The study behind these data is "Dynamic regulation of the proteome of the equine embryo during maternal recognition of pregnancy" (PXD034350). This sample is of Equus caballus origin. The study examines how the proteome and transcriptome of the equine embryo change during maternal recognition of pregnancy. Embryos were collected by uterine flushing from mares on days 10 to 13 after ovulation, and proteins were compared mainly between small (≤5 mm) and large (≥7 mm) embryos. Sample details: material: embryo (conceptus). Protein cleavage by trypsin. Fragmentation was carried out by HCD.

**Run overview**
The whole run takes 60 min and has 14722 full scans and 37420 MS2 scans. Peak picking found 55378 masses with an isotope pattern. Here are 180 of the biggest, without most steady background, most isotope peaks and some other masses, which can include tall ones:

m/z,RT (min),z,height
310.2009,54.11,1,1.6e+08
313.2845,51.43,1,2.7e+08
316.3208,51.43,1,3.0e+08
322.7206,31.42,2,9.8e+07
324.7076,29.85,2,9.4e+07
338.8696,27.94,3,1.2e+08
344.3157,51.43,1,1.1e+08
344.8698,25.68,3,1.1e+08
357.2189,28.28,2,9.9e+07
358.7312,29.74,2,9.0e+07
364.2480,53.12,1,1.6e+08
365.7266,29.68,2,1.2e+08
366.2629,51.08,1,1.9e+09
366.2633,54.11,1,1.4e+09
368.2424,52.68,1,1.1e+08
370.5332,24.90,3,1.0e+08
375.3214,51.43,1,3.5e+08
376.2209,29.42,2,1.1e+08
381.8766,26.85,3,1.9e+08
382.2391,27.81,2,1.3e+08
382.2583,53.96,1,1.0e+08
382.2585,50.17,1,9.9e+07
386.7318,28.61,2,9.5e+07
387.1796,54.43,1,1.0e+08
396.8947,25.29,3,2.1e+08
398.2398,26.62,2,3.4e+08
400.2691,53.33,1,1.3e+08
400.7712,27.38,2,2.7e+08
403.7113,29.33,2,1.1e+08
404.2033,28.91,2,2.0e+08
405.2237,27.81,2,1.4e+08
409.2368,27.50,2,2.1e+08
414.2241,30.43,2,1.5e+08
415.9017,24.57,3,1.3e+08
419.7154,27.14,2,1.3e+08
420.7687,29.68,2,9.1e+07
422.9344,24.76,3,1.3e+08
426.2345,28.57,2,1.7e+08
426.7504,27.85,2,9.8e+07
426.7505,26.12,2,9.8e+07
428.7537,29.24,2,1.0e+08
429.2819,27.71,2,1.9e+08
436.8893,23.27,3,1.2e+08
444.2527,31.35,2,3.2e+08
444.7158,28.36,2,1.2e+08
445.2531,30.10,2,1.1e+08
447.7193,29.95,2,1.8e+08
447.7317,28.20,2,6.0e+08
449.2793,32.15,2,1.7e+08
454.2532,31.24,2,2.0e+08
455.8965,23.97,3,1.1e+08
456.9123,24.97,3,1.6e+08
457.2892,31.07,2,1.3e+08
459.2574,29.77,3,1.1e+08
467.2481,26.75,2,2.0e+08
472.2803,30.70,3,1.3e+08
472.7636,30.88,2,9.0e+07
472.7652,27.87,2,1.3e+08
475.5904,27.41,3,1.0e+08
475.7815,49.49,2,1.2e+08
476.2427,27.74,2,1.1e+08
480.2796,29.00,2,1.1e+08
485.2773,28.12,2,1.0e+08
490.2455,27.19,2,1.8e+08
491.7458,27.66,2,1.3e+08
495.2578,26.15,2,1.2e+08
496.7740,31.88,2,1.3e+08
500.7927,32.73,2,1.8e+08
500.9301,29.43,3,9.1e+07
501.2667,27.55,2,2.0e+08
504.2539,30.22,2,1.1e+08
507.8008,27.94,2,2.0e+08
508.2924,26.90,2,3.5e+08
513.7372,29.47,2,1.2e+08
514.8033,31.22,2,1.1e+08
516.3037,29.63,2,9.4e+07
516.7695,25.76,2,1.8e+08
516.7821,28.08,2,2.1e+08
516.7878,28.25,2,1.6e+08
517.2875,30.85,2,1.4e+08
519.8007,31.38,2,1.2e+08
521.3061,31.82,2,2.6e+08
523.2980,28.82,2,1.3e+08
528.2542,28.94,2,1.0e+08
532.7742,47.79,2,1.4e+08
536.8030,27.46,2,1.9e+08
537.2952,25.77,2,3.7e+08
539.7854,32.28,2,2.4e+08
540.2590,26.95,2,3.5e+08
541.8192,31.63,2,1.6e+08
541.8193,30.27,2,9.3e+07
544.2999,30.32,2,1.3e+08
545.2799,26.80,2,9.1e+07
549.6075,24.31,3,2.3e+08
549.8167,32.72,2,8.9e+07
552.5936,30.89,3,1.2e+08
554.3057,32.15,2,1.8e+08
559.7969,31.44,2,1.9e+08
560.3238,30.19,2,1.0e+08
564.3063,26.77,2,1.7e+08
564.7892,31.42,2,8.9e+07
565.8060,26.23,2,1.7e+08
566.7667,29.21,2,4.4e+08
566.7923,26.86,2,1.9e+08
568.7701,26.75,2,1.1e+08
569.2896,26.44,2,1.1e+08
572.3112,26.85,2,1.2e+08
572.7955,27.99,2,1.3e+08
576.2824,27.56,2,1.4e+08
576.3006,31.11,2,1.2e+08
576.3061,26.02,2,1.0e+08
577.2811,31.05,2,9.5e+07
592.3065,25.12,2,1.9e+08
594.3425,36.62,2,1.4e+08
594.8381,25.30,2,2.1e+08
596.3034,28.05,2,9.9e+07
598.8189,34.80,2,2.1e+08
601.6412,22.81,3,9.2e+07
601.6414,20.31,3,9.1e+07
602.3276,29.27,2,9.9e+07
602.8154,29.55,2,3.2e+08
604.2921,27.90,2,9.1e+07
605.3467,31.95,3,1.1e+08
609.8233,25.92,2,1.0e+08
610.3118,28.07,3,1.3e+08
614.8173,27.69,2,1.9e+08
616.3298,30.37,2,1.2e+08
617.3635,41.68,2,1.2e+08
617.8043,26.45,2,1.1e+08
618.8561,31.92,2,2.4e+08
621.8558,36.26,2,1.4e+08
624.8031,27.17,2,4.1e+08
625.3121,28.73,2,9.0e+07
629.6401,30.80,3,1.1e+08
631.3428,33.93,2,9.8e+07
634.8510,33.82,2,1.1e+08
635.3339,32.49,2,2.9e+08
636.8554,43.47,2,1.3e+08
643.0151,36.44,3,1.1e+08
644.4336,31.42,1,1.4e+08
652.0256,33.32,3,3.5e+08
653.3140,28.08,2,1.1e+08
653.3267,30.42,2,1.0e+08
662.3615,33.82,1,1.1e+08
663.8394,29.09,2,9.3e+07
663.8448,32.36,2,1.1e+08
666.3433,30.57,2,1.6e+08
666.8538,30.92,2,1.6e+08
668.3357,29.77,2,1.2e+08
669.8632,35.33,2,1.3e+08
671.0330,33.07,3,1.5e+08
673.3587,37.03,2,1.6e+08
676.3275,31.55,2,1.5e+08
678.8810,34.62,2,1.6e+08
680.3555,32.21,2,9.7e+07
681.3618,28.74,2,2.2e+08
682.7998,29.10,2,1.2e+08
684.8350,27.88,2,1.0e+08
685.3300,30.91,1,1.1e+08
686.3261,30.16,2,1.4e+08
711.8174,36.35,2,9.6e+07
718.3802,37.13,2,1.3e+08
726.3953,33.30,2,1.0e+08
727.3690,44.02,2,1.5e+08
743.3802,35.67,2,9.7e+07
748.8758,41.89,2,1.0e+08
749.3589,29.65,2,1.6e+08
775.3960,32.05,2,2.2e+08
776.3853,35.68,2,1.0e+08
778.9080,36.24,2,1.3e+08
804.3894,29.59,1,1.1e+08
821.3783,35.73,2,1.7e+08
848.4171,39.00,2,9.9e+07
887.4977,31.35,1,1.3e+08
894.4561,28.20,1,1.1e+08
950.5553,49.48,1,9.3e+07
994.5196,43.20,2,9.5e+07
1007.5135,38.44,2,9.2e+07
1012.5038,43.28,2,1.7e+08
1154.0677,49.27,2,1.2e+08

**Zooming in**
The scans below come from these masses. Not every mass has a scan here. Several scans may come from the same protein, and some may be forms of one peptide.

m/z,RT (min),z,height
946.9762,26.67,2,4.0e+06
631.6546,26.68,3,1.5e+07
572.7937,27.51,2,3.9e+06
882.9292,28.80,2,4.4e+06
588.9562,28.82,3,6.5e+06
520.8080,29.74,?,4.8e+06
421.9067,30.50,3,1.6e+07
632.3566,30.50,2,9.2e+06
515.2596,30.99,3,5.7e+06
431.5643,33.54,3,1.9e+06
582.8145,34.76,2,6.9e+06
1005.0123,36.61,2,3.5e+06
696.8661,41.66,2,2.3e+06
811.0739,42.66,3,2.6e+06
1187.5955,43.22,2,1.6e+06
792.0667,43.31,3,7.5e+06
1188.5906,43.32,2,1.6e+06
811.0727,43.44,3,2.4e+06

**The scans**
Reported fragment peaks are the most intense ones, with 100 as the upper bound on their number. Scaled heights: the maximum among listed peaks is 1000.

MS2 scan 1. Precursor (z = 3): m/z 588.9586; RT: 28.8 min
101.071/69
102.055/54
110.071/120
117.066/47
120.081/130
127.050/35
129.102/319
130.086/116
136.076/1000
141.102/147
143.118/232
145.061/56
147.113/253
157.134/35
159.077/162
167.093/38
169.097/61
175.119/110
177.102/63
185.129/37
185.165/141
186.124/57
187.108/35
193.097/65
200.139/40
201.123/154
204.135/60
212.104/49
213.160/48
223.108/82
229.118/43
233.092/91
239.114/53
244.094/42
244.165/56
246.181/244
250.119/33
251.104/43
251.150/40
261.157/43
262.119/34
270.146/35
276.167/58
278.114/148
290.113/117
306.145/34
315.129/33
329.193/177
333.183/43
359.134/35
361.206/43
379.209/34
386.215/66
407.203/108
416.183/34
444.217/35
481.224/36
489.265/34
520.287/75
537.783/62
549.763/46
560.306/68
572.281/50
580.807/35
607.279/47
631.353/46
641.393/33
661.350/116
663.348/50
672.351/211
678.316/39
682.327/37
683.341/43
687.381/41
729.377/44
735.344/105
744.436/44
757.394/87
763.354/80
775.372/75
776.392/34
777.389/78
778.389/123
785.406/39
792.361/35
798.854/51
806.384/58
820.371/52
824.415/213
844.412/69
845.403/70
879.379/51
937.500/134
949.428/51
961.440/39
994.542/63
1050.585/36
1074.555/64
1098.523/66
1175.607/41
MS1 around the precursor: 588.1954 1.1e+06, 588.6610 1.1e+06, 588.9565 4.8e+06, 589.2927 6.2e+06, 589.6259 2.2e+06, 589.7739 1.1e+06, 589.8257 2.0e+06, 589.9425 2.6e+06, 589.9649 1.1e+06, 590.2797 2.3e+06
Fragment assignments: Q immonium 101.07, H immonium 110.07, a2 117.07, b2-H2O 127.05, y1-H2O 129.10, y1-NH3 130.09, Y immonium 136.08, b2 145.06, y1 147.11, y2 246.18, int(PAT) 270.15, b3-H2O 290.11, int(AQD) 315.13, y3 361.21, int(PATH) 407.20, y4 489.27, int(PATHI) 520.29, y9 2+ 537.78, y5 560.31, y6 661.35, y12-H2O 2+ 663.35, y12 2+ 672.35, y13 2+ 729.38, y7 824.42, y8 937.50, y9 1074.56, y10 1175.61
Proposed sequence: GSYNPATHIYTAQDVK
How sure: 99%
Could also be: none

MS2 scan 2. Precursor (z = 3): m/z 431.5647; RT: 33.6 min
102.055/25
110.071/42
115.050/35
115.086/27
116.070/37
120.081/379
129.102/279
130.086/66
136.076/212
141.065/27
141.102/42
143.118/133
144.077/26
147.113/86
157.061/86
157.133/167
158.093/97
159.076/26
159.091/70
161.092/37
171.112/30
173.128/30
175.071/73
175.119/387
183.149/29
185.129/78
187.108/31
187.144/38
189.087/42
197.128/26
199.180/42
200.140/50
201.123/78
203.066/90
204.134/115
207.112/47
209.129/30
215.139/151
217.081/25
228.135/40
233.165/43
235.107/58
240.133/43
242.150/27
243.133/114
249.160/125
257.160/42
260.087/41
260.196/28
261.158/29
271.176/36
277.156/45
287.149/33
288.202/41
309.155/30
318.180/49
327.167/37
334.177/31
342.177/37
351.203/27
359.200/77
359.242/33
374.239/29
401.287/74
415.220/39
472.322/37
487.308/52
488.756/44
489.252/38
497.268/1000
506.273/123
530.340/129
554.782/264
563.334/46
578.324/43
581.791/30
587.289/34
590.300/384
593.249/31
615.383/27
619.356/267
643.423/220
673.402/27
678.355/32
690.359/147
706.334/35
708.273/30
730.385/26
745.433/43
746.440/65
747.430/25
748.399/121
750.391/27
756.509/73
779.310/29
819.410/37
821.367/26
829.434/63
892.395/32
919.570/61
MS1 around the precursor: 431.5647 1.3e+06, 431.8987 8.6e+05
Fragment assignments: E immonium 102.06, F immonium 120.08, a2 157.13, y1-NH3 158.09, y1 175.12, b2 185.13, int(EL-CO) 215.14, int(EL) 243.13, y2-NH3 271.18, y2 288.20, y3 401.29, y6-NH3 2+ 415.22, y7-NH3 2+ 488.76, y7 2+ 497.27, y8 2+ 554.78, y9-NH3 2+ 581.79, y9 2+ 590.30, int(FRC(+57.02)E) 593.25, y5 690.36, y6-NH3 829.43, b7 892.40
Proposed sequence: LADFRC(+57.02)ELLR
How sure: 99%
Could also be: none

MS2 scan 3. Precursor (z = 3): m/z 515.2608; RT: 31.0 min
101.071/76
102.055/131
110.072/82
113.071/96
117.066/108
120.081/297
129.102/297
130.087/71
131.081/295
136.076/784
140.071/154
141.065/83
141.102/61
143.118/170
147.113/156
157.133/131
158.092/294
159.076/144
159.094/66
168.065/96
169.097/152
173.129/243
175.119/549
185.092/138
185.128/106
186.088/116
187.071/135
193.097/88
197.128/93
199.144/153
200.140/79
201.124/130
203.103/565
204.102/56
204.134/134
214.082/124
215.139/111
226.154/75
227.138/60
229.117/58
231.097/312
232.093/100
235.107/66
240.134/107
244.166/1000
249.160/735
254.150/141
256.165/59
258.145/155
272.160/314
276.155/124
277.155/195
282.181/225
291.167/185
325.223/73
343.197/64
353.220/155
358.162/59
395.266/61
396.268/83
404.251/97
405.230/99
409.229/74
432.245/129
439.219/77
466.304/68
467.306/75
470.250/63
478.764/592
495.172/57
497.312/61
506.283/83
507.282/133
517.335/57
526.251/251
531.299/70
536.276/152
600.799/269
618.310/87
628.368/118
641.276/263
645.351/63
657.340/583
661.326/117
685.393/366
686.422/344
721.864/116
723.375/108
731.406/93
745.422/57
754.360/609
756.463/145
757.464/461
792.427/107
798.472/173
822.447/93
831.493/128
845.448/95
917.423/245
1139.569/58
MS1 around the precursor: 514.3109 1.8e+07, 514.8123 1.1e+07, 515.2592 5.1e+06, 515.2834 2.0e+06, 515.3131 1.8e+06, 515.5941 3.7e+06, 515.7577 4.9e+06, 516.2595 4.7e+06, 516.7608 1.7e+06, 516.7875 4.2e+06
Fragment assignments: E immonium 102.06, H immonium 110.07, F immonium 120.08, y1-NH3 158.09, y1-NH3 13C 159.09, y1 175.12, a2 203.10, b2 231.10, int(IED) 358.16, y6 2+ 405.23, y3 409.23, y7-NH3 2+ 470.25, y7 2+ 478.76, y8 2+ 536.28, y9 2+ 600.80, y10 2+ 657.34, y11 2+ 721.86, y6-NH3 792.43
Proposed sequence: TEIEDFPRFPHR
How sure: 99%
Could also be: none

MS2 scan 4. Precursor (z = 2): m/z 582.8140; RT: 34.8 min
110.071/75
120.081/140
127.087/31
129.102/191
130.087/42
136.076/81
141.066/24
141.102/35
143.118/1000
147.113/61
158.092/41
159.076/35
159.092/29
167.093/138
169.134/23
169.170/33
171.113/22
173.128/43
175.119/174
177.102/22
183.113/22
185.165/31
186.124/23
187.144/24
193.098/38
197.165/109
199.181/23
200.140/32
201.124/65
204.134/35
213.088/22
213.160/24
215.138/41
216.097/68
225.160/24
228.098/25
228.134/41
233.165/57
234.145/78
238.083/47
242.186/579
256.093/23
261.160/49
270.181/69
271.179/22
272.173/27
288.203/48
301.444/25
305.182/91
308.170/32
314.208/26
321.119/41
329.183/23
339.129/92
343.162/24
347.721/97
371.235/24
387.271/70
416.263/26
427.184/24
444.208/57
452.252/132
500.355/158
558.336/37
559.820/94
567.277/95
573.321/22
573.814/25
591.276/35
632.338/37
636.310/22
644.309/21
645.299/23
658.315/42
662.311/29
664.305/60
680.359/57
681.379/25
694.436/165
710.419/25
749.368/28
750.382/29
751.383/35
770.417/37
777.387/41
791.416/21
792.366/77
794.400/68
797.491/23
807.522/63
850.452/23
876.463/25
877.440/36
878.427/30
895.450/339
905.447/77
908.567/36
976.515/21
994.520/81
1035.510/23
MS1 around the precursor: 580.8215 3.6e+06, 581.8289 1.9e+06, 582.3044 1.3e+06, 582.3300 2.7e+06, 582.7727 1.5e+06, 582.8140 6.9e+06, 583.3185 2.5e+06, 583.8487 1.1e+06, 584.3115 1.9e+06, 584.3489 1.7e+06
Fragment assignments: F immonium 120.08, y1-H2O 129.10, y1-NH3 130.09, int(AS-H2O) 141.07, a1 143.12, y1 147.11, int(AS) 159.08, b1 171.11, int(VT-CO) 173.13, int(VT-H2O) 183.11, int(NL-CO) 200.14, int(VT) 201.12, int(TN) 216.10, int(NL) 228.13, y2 234.15, a2 242.19, b2 270.18, y3 305.18, int(TNL) 329.18, int(NLD) 343.16, int(TNLD) 444.21, y4 452.25, y5 567.28, precursor-H2O 2+ 573.81, y6 680.36, y7 794.40, y8-H2O 877.44, y8-NH3 878.43, y8 895.45, y9-H2O 976.52, y9 994.52
Proposed sequence: (+57.02)-LVTNLDFASK
How sure: 85%
Could also be: other (15%)

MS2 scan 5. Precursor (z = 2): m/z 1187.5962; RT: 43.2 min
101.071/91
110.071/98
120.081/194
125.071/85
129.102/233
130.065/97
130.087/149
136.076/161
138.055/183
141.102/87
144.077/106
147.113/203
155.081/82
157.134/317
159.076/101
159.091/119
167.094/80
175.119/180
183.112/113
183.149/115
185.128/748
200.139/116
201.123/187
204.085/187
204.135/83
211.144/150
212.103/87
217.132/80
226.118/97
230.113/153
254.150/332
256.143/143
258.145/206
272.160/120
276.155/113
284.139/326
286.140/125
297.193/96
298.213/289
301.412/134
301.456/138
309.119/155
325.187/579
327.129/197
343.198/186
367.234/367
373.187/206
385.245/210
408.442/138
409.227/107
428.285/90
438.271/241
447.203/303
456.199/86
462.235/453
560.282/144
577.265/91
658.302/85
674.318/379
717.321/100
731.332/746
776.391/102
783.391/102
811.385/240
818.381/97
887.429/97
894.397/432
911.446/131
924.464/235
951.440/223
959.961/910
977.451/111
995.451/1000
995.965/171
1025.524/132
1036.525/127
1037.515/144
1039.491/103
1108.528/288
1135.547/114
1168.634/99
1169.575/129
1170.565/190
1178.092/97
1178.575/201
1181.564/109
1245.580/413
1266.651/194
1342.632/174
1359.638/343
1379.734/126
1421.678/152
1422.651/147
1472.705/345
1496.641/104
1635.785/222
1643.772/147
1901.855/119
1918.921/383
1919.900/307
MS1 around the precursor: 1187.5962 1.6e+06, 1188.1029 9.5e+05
Fragment assignments: H immonium 110.07, y1-H2O 129.10, y1-NH3 130.09, Y immonium 136.08, y1 147.11, int(GP) 155.08, a2 157.13, int(SA) 159.08, W immonium 159.09, int(LS-H2O) 183.11, b2 185.13, int(LS) 201.12, int(LSA-H2O) 254.15, int(PW-CO) 256.14, y2-H2O 258.15, int(LSA) 272.16, y2 276.16, int(PW) 284.14, b3 298.21, b4-H2O 367.23, b4 385.25, b5-H2O 438.27, int(PWY) 447.20, y3 462.24, y4 577.27, y5 674.32, y6 731.33, int(PWYLNH) 811.39, y13 2+ 818.38, y7 894.40, y14 2+ 911.45, y15-NH3 2+ 951.44, y15 2+ 959.96, y8-H2O 977.45, y8 995.45, y9 1108.53, precursor-H2O 2+ 1178.58, y10 1245.58, b11 1266.65, y11-NH3 1342.63, y11 1359.64, b12 1379.73, y12 1472.71, y13 1635.79, y15-NH3 1901.86, y15 1918.92
Proposed sequence: ALLSAPWYLNHITYGPDWEK
How sure: 99%
Could also be: none

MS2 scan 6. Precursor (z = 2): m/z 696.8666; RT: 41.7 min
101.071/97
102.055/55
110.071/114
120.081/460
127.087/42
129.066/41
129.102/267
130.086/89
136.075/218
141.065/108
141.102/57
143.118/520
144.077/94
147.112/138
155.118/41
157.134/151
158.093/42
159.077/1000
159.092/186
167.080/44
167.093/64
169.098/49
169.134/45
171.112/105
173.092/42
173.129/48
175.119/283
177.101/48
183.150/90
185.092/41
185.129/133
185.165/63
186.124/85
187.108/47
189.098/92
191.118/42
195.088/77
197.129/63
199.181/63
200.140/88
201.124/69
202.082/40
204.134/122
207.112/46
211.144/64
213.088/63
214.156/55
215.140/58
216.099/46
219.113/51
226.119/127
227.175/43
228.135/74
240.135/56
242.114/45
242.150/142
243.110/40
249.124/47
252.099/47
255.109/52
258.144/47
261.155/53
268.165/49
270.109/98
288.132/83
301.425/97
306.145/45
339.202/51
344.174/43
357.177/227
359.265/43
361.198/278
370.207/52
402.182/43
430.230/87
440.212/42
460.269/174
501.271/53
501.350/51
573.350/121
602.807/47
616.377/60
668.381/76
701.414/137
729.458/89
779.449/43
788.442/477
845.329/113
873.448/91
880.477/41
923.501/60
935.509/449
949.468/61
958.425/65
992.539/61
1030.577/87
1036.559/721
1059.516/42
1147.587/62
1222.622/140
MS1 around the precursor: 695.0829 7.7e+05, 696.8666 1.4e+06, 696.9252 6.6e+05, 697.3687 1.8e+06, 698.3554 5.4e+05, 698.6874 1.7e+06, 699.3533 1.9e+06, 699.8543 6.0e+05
Fragment assignments: Q immonium 101.07, F immonium 120.08, a2 143.12, y1-NH3 158.09, W immonium 159.09, b2 171.11, y1 175.12, y2-NH3 344.17, b3 357.18, y2 361.20, b4-H2O 440.21, y3 460.27, y4 573.35, y9-H2O 2+ 602.81, y5 701.41, y6 788.44, y7 935.51, y8 1036.56, y9 1222.62
Proposed sequence: GLE(+57.02)TFSQLVWR
How sure: 45%
Could also be: (+57.02)-GLETFSQLVWR (45%)

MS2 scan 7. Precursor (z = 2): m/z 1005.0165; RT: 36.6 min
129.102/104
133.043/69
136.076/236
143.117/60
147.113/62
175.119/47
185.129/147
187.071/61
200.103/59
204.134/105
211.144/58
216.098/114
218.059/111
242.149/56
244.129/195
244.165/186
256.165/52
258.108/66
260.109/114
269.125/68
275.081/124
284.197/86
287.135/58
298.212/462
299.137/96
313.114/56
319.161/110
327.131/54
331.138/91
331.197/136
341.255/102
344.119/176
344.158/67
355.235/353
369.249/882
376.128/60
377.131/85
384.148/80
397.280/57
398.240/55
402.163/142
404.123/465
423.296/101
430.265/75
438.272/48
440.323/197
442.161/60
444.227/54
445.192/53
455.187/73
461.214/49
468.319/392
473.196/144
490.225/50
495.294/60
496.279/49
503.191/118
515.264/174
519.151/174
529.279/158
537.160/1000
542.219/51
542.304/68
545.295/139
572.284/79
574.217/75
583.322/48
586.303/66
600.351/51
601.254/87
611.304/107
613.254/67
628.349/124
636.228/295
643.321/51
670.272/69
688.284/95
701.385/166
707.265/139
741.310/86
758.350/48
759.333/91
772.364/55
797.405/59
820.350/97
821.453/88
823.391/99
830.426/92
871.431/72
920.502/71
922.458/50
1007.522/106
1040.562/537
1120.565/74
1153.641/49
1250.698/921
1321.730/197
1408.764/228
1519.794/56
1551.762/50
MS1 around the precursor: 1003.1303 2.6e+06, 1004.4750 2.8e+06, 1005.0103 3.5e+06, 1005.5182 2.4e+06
Fragment assignments: y1-H2O 129.10, y1 147.11, int(SGA) 216.10, y2 244.17, b3 258.11, int(AQS-H2O) 269.13, int(AQS) 287.14, b4-H2O 327.13, y3 331.20, int(SGAQ) 344.16, b5-H2O 384.15, b5 402.16, y4 430.27, b6-H2O 455.19, b6 473.20, int(PLEGV) 496.28, y5 545.30, b7 601.25, int(PLEGVD) 611.30, b8-H2O 670.27, b8 688.28, y7 701.39, b9-H2O 741.31, b9 759.33, y8 830.43, y10 1040.56, y11 1153.64, y12 1250.70, y13 1321.73, y14 1408.76, y15-NH3 1519.79
Proposed sequence: AADSGAQSAPLPLEGVDVSPK
How sure: 99%
Could also be: none

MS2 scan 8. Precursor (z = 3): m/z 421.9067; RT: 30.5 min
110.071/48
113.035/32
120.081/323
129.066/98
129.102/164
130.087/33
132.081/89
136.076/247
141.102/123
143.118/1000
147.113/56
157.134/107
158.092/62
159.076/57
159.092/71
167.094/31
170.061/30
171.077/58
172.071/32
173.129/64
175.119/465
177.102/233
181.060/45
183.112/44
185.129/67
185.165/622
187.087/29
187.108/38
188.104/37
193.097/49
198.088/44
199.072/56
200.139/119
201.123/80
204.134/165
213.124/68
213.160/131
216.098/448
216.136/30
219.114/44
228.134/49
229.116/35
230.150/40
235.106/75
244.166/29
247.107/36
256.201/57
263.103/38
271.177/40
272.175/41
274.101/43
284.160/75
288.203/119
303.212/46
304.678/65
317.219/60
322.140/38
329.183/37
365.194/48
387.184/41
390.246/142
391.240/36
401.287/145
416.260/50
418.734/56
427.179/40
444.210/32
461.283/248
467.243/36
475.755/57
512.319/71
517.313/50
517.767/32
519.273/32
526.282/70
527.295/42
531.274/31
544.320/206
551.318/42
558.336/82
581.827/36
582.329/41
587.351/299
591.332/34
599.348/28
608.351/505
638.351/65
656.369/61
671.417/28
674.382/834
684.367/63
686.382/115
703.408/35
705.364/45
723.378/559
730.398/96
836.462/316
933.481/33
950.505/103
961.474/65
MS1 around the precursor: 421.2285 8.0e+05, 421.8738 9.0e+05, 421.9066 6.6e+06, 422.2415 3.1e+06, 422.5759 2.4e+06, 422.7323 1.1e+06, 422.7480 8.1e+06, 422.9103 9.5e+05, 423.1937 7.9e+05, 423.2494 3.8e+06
Fragment assignments: F immonium 120.08, y1-NH3 158.09, y1 175.12, a2 185.17, b2 213.16, y2 303.21, y5 2+ 304.68, int(TNL) 329.18, y3 390.25, y7 2+ 418.73, int(TNLD) 444.21, y4 461.28, y8-NH3 2+ 467.24, y8 2+ 475.76, y9-NH3 2+ 517.77, y9 2+ 526.28, y5 608.35, b6-H2O 638.35, y6-H2O 705.36, y6 723.38, y7 836.46, y8-NH3 933.48, y8 950.51
Proposed sequence: LVTNLDFASKR
How sure: 99%
Could also be: none

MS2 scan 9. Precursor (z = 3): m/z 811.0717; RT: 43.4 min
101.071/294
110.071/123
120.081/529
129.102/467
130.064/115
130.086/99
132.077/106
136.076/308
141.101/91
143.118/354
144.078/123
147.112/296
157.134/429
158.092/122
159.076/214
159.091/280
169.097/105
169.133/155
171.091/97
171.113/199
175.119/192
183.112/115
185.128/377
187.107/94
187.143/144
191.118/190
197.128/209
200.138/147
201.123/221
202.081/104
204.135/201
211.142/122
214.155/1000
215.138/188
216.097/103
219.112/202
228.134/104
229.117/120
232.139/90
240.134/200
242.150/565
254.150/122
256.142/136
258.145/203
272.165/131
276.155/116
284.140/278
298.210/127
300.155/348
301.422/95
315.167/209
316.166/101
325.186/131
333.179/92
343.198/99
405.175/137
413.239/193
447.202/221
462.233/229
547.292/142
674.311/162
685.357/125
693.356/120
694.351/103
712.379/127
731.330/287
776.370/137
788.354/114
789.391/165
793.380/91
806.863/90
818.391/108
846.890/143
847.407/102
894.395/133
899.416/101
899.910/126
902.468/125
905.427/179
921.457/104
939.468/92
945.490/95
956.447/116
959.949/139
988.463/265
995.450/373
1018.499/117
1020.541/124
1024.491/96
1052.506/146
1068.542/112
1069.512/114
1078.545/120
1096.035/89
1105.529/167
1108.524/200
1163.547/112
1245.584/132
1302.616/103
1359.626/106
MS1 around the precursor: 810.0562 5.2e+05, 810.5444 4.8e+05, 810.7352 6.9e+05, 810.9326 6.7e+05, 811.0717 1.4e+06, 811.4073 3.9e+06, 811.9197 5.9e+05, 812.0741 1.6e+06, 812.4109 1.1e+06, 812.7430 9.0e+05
Fragment assignments: a1 101.07, H immonium 110.07, y1-H2O 129.10, y1-NH3 130.09, Y immonium 136.08, y1 147.11, W immonium 159.09, a2 214.16, b2 242.15, y2-H2O 258.15, y2 276.16, int(PWY) 447.20, y3 462.23, y5 674.31, y6 731.33, y13 2+ 818.39, y7 894.40, y15 2+ 959.95, y8 995.45, y9 1108.52, y10 1245.58, y11 1359.63
Proposed sequence: (+57.02)-ALLSAPWYLNHITYGPDWEK
How sure: 30%
Could also be: ALLSAPWYLNH(+57.02)ITYGPDWEK (10%); other (60%)

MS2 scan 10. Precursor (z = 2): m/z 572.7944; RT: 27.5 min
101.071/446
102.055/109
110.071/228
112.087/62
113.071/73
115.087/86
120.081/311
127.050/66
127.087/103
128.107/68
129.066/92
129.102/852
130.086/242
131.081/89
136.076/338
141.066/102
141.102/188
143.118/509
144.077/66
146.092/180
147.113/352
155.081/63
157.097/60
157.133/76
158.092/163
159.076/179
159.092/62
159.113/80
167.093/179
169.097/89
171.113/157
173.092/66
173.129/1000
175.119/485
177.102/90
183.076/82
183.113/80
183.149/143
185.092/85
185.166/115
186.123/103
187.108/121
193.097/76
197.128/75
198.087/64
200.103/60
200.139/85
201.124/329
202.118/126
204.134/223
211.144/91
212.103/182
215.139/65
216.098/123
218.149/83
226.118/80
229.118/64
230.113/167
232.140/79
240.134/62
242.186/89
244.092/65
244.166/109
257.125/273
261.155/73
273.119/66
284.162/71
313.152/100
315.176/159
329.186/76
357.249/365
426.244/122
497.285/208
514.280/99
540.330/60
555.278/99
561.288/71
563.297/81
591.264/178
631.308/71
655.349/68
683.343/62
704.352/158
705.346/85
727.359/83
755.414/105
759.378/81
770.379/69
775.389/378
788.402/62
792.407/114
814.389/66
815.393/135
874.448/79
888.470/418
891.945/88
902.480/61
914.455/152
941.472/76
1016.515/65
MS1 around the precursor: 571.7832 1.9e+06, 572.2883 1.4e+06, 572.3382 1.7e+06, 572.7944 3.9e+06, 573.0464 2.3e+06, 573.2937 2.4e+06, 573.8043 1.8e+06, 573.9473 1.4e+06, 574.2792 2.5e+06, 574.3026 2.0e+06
Fragment assignments: a1 101.07, R-NH3 immonium 112.09, b1 129.07, y1-NH3 158.09, y1 175.12, b2 257.13, y4 591.26, y5 704.35, y6 775.39, y7 888.47
Proposed sequence: (+57.02)-AQLAIC(+57.02)QQR
How sure: 85%
Could also be: other (15%)

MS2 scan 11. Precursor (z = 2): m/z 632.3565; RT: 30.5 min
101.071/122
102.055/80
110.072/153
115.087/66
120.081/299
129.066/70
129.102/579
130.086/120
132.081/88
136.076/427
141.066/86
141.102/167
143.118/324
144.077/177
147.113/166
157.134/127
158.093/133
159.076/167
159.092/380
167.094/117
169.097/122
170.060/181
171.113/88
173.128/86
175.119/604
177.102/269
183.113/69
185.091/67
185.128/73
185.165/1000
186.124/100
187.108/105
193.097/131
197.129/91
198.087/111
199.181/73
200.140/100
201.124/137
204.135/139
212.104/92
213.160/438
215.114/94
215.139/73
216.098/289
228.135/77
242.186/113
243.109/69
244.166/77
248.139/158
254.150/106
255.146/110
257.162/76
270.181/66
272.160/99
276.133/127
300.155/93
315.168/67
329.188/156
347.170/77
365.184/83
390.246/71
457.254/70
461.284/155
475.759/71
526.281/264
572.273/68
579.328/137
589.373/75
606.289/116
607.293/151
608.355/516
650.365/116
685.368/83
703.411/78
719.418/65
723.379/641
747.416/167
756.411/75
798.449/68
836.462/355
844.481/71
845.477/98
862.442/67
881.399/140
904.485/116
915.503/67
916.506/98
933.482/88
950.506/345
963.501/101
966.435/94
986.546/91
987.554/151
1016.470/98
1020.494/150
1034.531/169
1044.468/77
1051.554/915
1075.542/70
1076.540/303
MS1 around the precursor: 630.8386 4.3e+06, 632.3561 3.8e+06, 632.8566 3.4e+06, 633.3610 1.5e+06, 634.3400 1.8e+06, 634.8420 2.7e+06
Same neutral mass as scan 8, at another charge and at about the same time. Shared peaks include scan 8's y3, y4, y5, y6, y7, y8, y8 2+ and y9 2+.
Fragment assignments: F immonium 120.08, y1-NH3 158.09, y1 175.12, a2 185.17, b2 213.16, int(VTN) 315.17, y3 390.25, y4 461.28, y8 2+ 475.76, y9 2+ 526.28, y5 608.36, y6 723.38, y7 836.46, y8-NH3 933.48, y8 950.51, y9-NH3 1034.53, y9 1051.55
Proposed sequence: LVTNLDFASKR
How sure: 99%
Could also be: none

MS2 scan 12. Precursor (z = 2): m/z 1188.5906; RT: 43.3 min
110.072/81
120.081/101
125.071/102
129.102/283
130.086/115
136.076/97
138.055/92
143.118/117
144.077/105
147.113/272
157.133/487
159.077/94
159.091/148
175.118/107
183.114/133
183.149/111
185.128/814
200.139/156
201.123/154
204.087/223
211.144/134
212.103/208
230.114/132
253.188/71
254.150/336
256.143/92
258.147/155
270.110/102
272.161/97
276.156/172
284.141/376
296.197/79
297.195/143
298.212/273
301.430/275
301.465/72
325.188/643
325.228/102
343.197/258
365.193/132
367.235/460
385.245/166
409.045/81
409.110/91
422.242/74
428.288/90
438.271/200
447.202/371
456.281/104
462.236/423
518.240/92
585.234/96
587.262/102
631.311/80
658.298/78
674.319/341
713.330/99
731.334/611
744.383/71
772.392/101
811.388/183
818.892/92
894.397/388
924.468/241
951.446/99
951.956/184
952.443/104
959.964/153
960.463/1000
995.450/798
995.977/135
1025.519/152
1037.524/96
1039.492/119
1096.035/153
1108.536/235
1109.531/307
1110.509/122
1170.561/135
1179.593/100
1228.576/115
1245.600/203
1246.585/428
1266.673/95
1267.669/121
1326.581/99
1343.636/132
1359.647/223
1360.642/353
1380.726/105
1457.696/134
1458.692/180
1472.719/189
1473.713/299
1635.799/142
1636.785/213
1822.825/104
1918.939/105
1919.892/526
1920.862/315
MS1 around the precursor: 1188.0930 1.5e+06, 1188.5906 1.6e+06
Fragment assignments: H immonium 110.07, y1-H2O 129.10, y1-NH3 130.09, Y immonium 136.08, y1 147.11, a2 157.13, int(SA) 159.08, W immonium 159.09, int(LS-H2O) 183.11, b2 185.13, int(LS) 201.12, int(LSA-H2O) 254.15, int(PW-CO) 256.14, y2-H2O 258.15, int(GPD) 270.11, int(LSA) 272.16, y2 276.16, int(PW) 284.14, b3 298.21, b4-H2O 367.24, b4 385.25, a5 428.29, b5-H2O 438.27, int(PWY) 447.20, b5 456.28, y3 462.24, int(APWY) 518.24, y5 674.32, y6-H2O 713.33, y6 731.33, y13 2+ 818.89, y7 894.40, y15-H2O 2+ 951.45, y15-NH3 2+ 951.96, y15 2+ 960.46, y8 995.45, y16 2+ 995.98, y17 2+ 1039.49, y18 2+ 1096.04, y9 1108.54, y9 13C 1109.53, precursor-NH3 2+ 1179.59, y10-NH3 1228.58, y10 1245.60, b11 1267.67, y11 1360.64, b12 1380.73, y12 1473.71, y13 1636.79, y14 1822.83, y15 1919.89
Proposed sequence: ALLSAPWYLN(+0.98)HITYGPDWEK as its M+1 isotope
How sure: 90%
Could also be: none

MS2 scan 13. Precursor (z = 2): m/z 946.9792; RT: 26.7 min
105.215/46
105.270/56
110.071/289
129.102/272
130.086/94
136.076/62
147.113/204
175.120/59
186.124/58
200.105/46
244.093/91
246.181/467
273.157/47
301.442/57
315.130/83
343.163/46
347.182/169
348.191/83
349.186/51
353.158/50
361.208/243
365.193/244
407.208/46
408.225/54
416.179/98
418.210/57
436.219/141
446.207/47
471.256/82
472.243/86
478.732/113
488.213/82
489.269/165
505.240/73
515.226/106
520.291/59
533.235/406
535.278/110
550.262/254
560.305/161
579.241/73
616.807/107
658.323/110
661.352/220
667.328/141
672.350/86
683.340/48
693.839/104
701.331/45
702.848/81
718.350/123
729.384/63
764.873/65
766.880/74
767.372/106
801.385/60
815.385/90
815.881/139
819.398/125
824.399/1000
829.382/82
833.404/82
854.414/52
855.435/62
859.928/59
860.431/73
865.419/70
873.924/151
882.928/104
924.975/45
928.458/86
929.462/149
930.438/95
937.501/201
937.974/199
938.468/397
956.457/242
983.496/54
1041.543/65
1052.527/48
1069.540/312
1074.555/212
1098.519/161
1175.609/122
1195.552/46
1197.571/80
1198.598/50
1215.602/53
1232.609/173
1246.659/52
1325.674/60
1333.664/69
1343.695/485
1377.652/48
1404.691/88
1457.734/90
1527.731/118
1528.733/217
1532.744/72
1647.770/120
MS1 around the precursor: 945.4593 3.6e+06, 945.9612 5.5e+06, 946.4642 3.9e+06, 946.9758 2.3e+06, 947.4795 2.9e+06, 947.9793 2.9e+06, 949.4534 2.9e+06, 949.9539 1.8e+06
Compared with scan 1, this peptide measures about 128.09 Da heavier. Shared peaks include that scan's y4, y5, y6, y8, y9, y10, y12 2+ and y13 2+. Shifted by that mass: scan 1's b2 to 273.16 (b3 here).
Fragment assignments: H immonium 110.07, y1-H2O 129.10, y1-NH3 130.09, Y immonium 136.08, y1 147.11, b2 186.12, int(AQ) 200.11, int(QD) 244.09, y2 246.18, b3 273.16, int(AQD) 315.13, int(QDV) 343.16, y3 361.21, a4 408.23, int(TAQD) 416.18, b4-H2O 418.21, b4 436.22, int(YNPA) 446.21, y4-H2O 471.26, y4-NH3 472.24, b9 2+ 478.73, y4 489.27, int(PATHI) 520.29, b5-NH3 533.24, b10 2+ 535.28, b5 550.26, y5 560.31, b11 2+ 616.81, b12-H2O 2+ 658.32, y6 661.35, b12 2+ 667.33, y12 2+ 672.35, b13-H2O 2+ 693.84, b7-NH3 701.33, b13 2+ 702.85, b7 718.35, y13 2+ 729.38, b14 2+ 766.88, b8-H2O 801.39, b15-H2O 2+ 815.39, b15-NH3 2+ 815.88, b8 819.40, y15 2+ 854.41, b16-NH3 2+ 865.42, b16 2+ 873.92, y16 2+ 882.93, a9 928.46, y8 937.50, precursor-H2O 2+ 937.97, precursor-NH3 2+ 938.47, b9 956.46, a10 1041.54, b10-NH3 1052.53, b10 1069.54, y9 1074.56, y10 1175.61, b11 1232.61, y11 1246.66, y12-H2O 1325.67, b12 1333.66, y12 1343.70, b13 1404.69, y13 1457.73, b14 1532.74, b15 1647.77
Proposed sequence: KGSYNPATHIYTAQDVK
How sure: 99%
Could also be: none

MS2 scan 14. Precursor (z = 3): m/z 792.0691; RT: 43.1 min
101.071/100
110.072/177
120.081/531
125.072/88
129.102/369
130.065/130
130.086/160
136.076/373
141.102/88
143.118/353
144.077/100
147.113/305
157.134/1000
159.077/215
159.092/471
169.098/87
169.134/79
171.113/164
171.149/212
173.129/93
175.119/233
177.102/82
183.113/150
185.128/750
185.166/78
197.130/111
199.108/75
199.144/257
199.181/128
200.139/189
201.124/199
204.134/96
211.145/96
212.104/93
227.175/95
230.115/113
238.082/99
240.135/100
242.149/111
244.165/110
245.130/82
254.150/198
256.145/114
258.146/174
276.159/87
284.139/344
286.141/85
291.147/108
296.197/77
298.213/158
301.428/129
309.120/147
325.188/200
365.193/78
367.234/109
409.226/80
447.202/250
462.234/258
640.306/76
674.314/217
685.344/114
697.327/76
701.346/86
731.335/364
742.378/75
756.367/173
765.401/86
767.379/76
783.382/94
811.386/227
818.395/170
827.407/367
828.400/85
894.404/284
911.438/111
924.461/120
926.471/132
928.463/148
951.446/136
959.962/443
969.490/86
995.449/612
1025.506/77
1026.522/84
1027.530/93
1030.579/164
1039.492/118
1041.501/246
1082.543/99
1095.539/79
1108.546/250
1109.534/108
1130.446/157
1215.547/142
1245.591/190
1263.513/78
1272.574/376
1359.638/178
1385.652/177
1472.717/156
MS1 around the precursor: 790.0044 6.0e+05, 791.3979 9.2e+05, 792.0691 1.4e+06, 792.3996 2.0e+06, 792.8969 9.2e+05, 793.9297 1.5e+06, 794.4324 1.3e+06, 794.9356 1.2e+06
The same neutral mass as scan 5, in a different charge state and at about the same time. The peaks in common include that scan's y8, y9, y10, y11, y12, y13 2+, y14 2+ and y15 2+.
Fragment assignments: H immonium 110.07, y1-H2O 129.10, y1-NH3 130.09, Y immonium 136.08, int(AP-CO) 141.10, y1 147.11, a2 157.13, int(SA) 159.08, W immonium 159.09, int(AP) 169.10, int(LS-CO) 173.13, int(LS-H2O) 183.11, b2 185.13, int(LL-CO) 199.18, int(LS) 201.12, int(LL) 227.18, int(PW-CO) 256.15, y2-H2O 258.15, y2 276.16, int(PW) 284.14, b3 298.21, int(LNH) 365.19, b4-H2O 367.23, int(PWY) 447.20, y3 462.23, y5 674.31, y6 731.34, int(PWYLNH) 811.39, y13 2+ 818.40, y7 894.40, y14 2+ 911.44, y15-NH3 2+ 951.45, y15 2+ 959.96, y8 995.45, b18-NH3 2+ 1041.50, y18 2+ 1095.54, y9 1108.55, y10 1245.59, y11 1359.64, y12 1472.72
Proposed sequence: ALLSAPWYLNHITYGPDWEK
How sure: 99%
Could also be: none

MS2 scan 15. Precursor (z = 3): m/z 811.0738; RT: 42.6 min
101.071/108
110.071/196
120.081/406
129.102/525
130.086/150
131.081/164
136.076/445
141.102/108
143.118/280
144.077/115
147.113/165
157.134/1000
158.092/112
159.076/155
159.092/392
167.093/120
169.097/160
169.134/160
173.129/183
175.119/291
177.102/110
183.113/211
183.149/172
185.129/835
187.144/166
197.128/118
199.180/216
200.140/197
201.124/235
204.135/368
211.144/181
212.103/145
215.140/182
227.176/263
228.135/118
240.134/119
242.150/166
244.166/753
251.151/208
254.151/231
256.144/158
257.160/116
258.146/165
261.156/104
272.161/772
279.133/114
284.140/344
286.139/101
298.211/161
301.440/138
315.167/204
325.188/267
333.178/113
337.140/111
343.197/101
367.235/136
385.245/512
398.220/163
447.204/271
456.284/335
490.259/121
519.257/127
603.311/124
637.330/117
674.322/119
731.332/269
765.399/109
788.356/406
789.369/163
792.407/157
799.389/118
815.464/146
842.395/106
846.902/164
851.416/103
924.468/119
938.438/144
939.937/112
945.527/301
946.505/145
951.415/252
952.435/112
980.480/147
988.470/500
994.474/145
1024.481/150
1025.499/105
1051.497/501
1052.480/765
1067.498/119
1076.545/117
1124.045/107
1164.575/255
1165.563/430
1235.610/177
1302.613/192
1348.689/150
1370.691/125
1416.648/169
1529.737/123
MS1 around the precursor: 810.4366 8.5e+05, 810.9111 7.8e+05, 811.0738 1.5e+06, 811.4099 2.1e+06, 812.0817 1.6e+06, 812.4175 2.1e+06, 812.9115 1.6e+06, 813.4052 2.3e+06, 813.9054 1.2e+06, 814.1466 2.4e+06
Relative to scan 14, this peptide measures about 57.01 Da heavier. Shared peaks include that scan's b2, b3 and y1. Moved by the same mass: that scan's y2 to 333.18, y3 to 519.26, y5 to 731.33, y6 to 788.36, y7 to 951.42.
Fragment assignments: H immonium 110.07, y1-H2O 129.10, y1-NH3 130.09, Y immonium 136.08, y1 147.11, a2 157.13, W immonium 159.09, y2 2+ 167.09, b2 185.13, int(LSA-H2O) 254.15, int(LSA) 272.16, b3 298.21, y2-H2O 315.17, y2 333.18, b4-H2O 367.24, b4 385.25, int(PWY) 447.20, b5 456.28, y3 519.26, y5 731.33, y6 788.36, y13 2+ 846.90, y14 2+ 939.94, y7 951.42, y15 2+ 988.47, y8 1052.48, y17 2+ 1067.50, y18 2+ 1124.05, y9 1165.56, y10 1302.61, y11 1416.65, y12 1529.74
Proposed sequence: ALLSAPWYLNHITYGPDWE(+57.02)K
How sure: 75%
Could also be: other (25%)

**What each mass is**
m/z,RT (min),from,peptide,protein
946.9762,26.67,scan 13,KGSYNPATHIYTAQDVK,HEXA
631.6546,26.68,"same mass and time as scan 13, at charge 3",KGSYNPATHIYTAQDVK,HEXA
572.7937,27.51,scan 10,(+57.02)-AQLAIC(+57.02)QQR,FKBP4
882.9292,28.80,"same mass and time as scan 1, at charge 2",GSYNPATHIYTAQDVK,HEXA
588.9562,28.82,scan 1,GSYNPATHIYTAQDVK,HEXA
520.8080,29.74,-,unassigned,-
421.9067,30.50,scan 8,LVTNLDFASKR,HEXA
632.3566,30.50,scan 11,LVTNLDFASKR,HEXA
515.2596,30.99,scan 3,TEIEDFPRFPHR,HEXA
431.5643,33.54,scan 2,LADFRC(+57.02)ELLR,HEXA
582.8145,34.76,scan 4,(+57.02)-LVTNLDFASK,HEXA
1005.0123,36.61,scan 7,AADSGAQSAPLPLEGVDVSPK,FKBP4
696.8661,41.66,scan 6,GLE(+57.02)TFSQLVWR (site uncertain),HEXA
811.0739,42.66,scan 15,ALLSAPWYLNHITYGPDWE(+57.02)K (uncertain),"HEXA, if the peptide is right"
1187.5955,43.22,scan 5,ALLSAPWYLNHITYGPDWEK,HEXA
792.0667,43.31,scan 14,ALLSAPWYLNHITYGPDWEK,HEXA
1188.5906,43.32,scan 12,ALLSAPWYLN(+0.98)HITYGPDWEK as its M+1 isotope,HEXA
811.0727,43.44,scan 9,(+57.02)-ALLSAPWYLNHITYGPDWEK (only a guess),"HEXA, if the peptide is right"

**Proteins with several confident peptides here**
- Scans 1, 2, 3, 4, 5, 6, 8, 11, 12, 13 and 14: 8 peptides of Beta-hexosaminidase (HEXA, A0A5F5PPC4). These scans cover residues 138-148, 159-170, 224-240, 414-433 and 489-509 of its 529 residues. Scans 9 and 15 may belong here too.
- Scans 7 and 10: 2 peptides of peptidylprolyl isomerase (FKBP4, A0A3Q2HX27). These scans cover residues 8-28 and 391-399 of its 463 residues.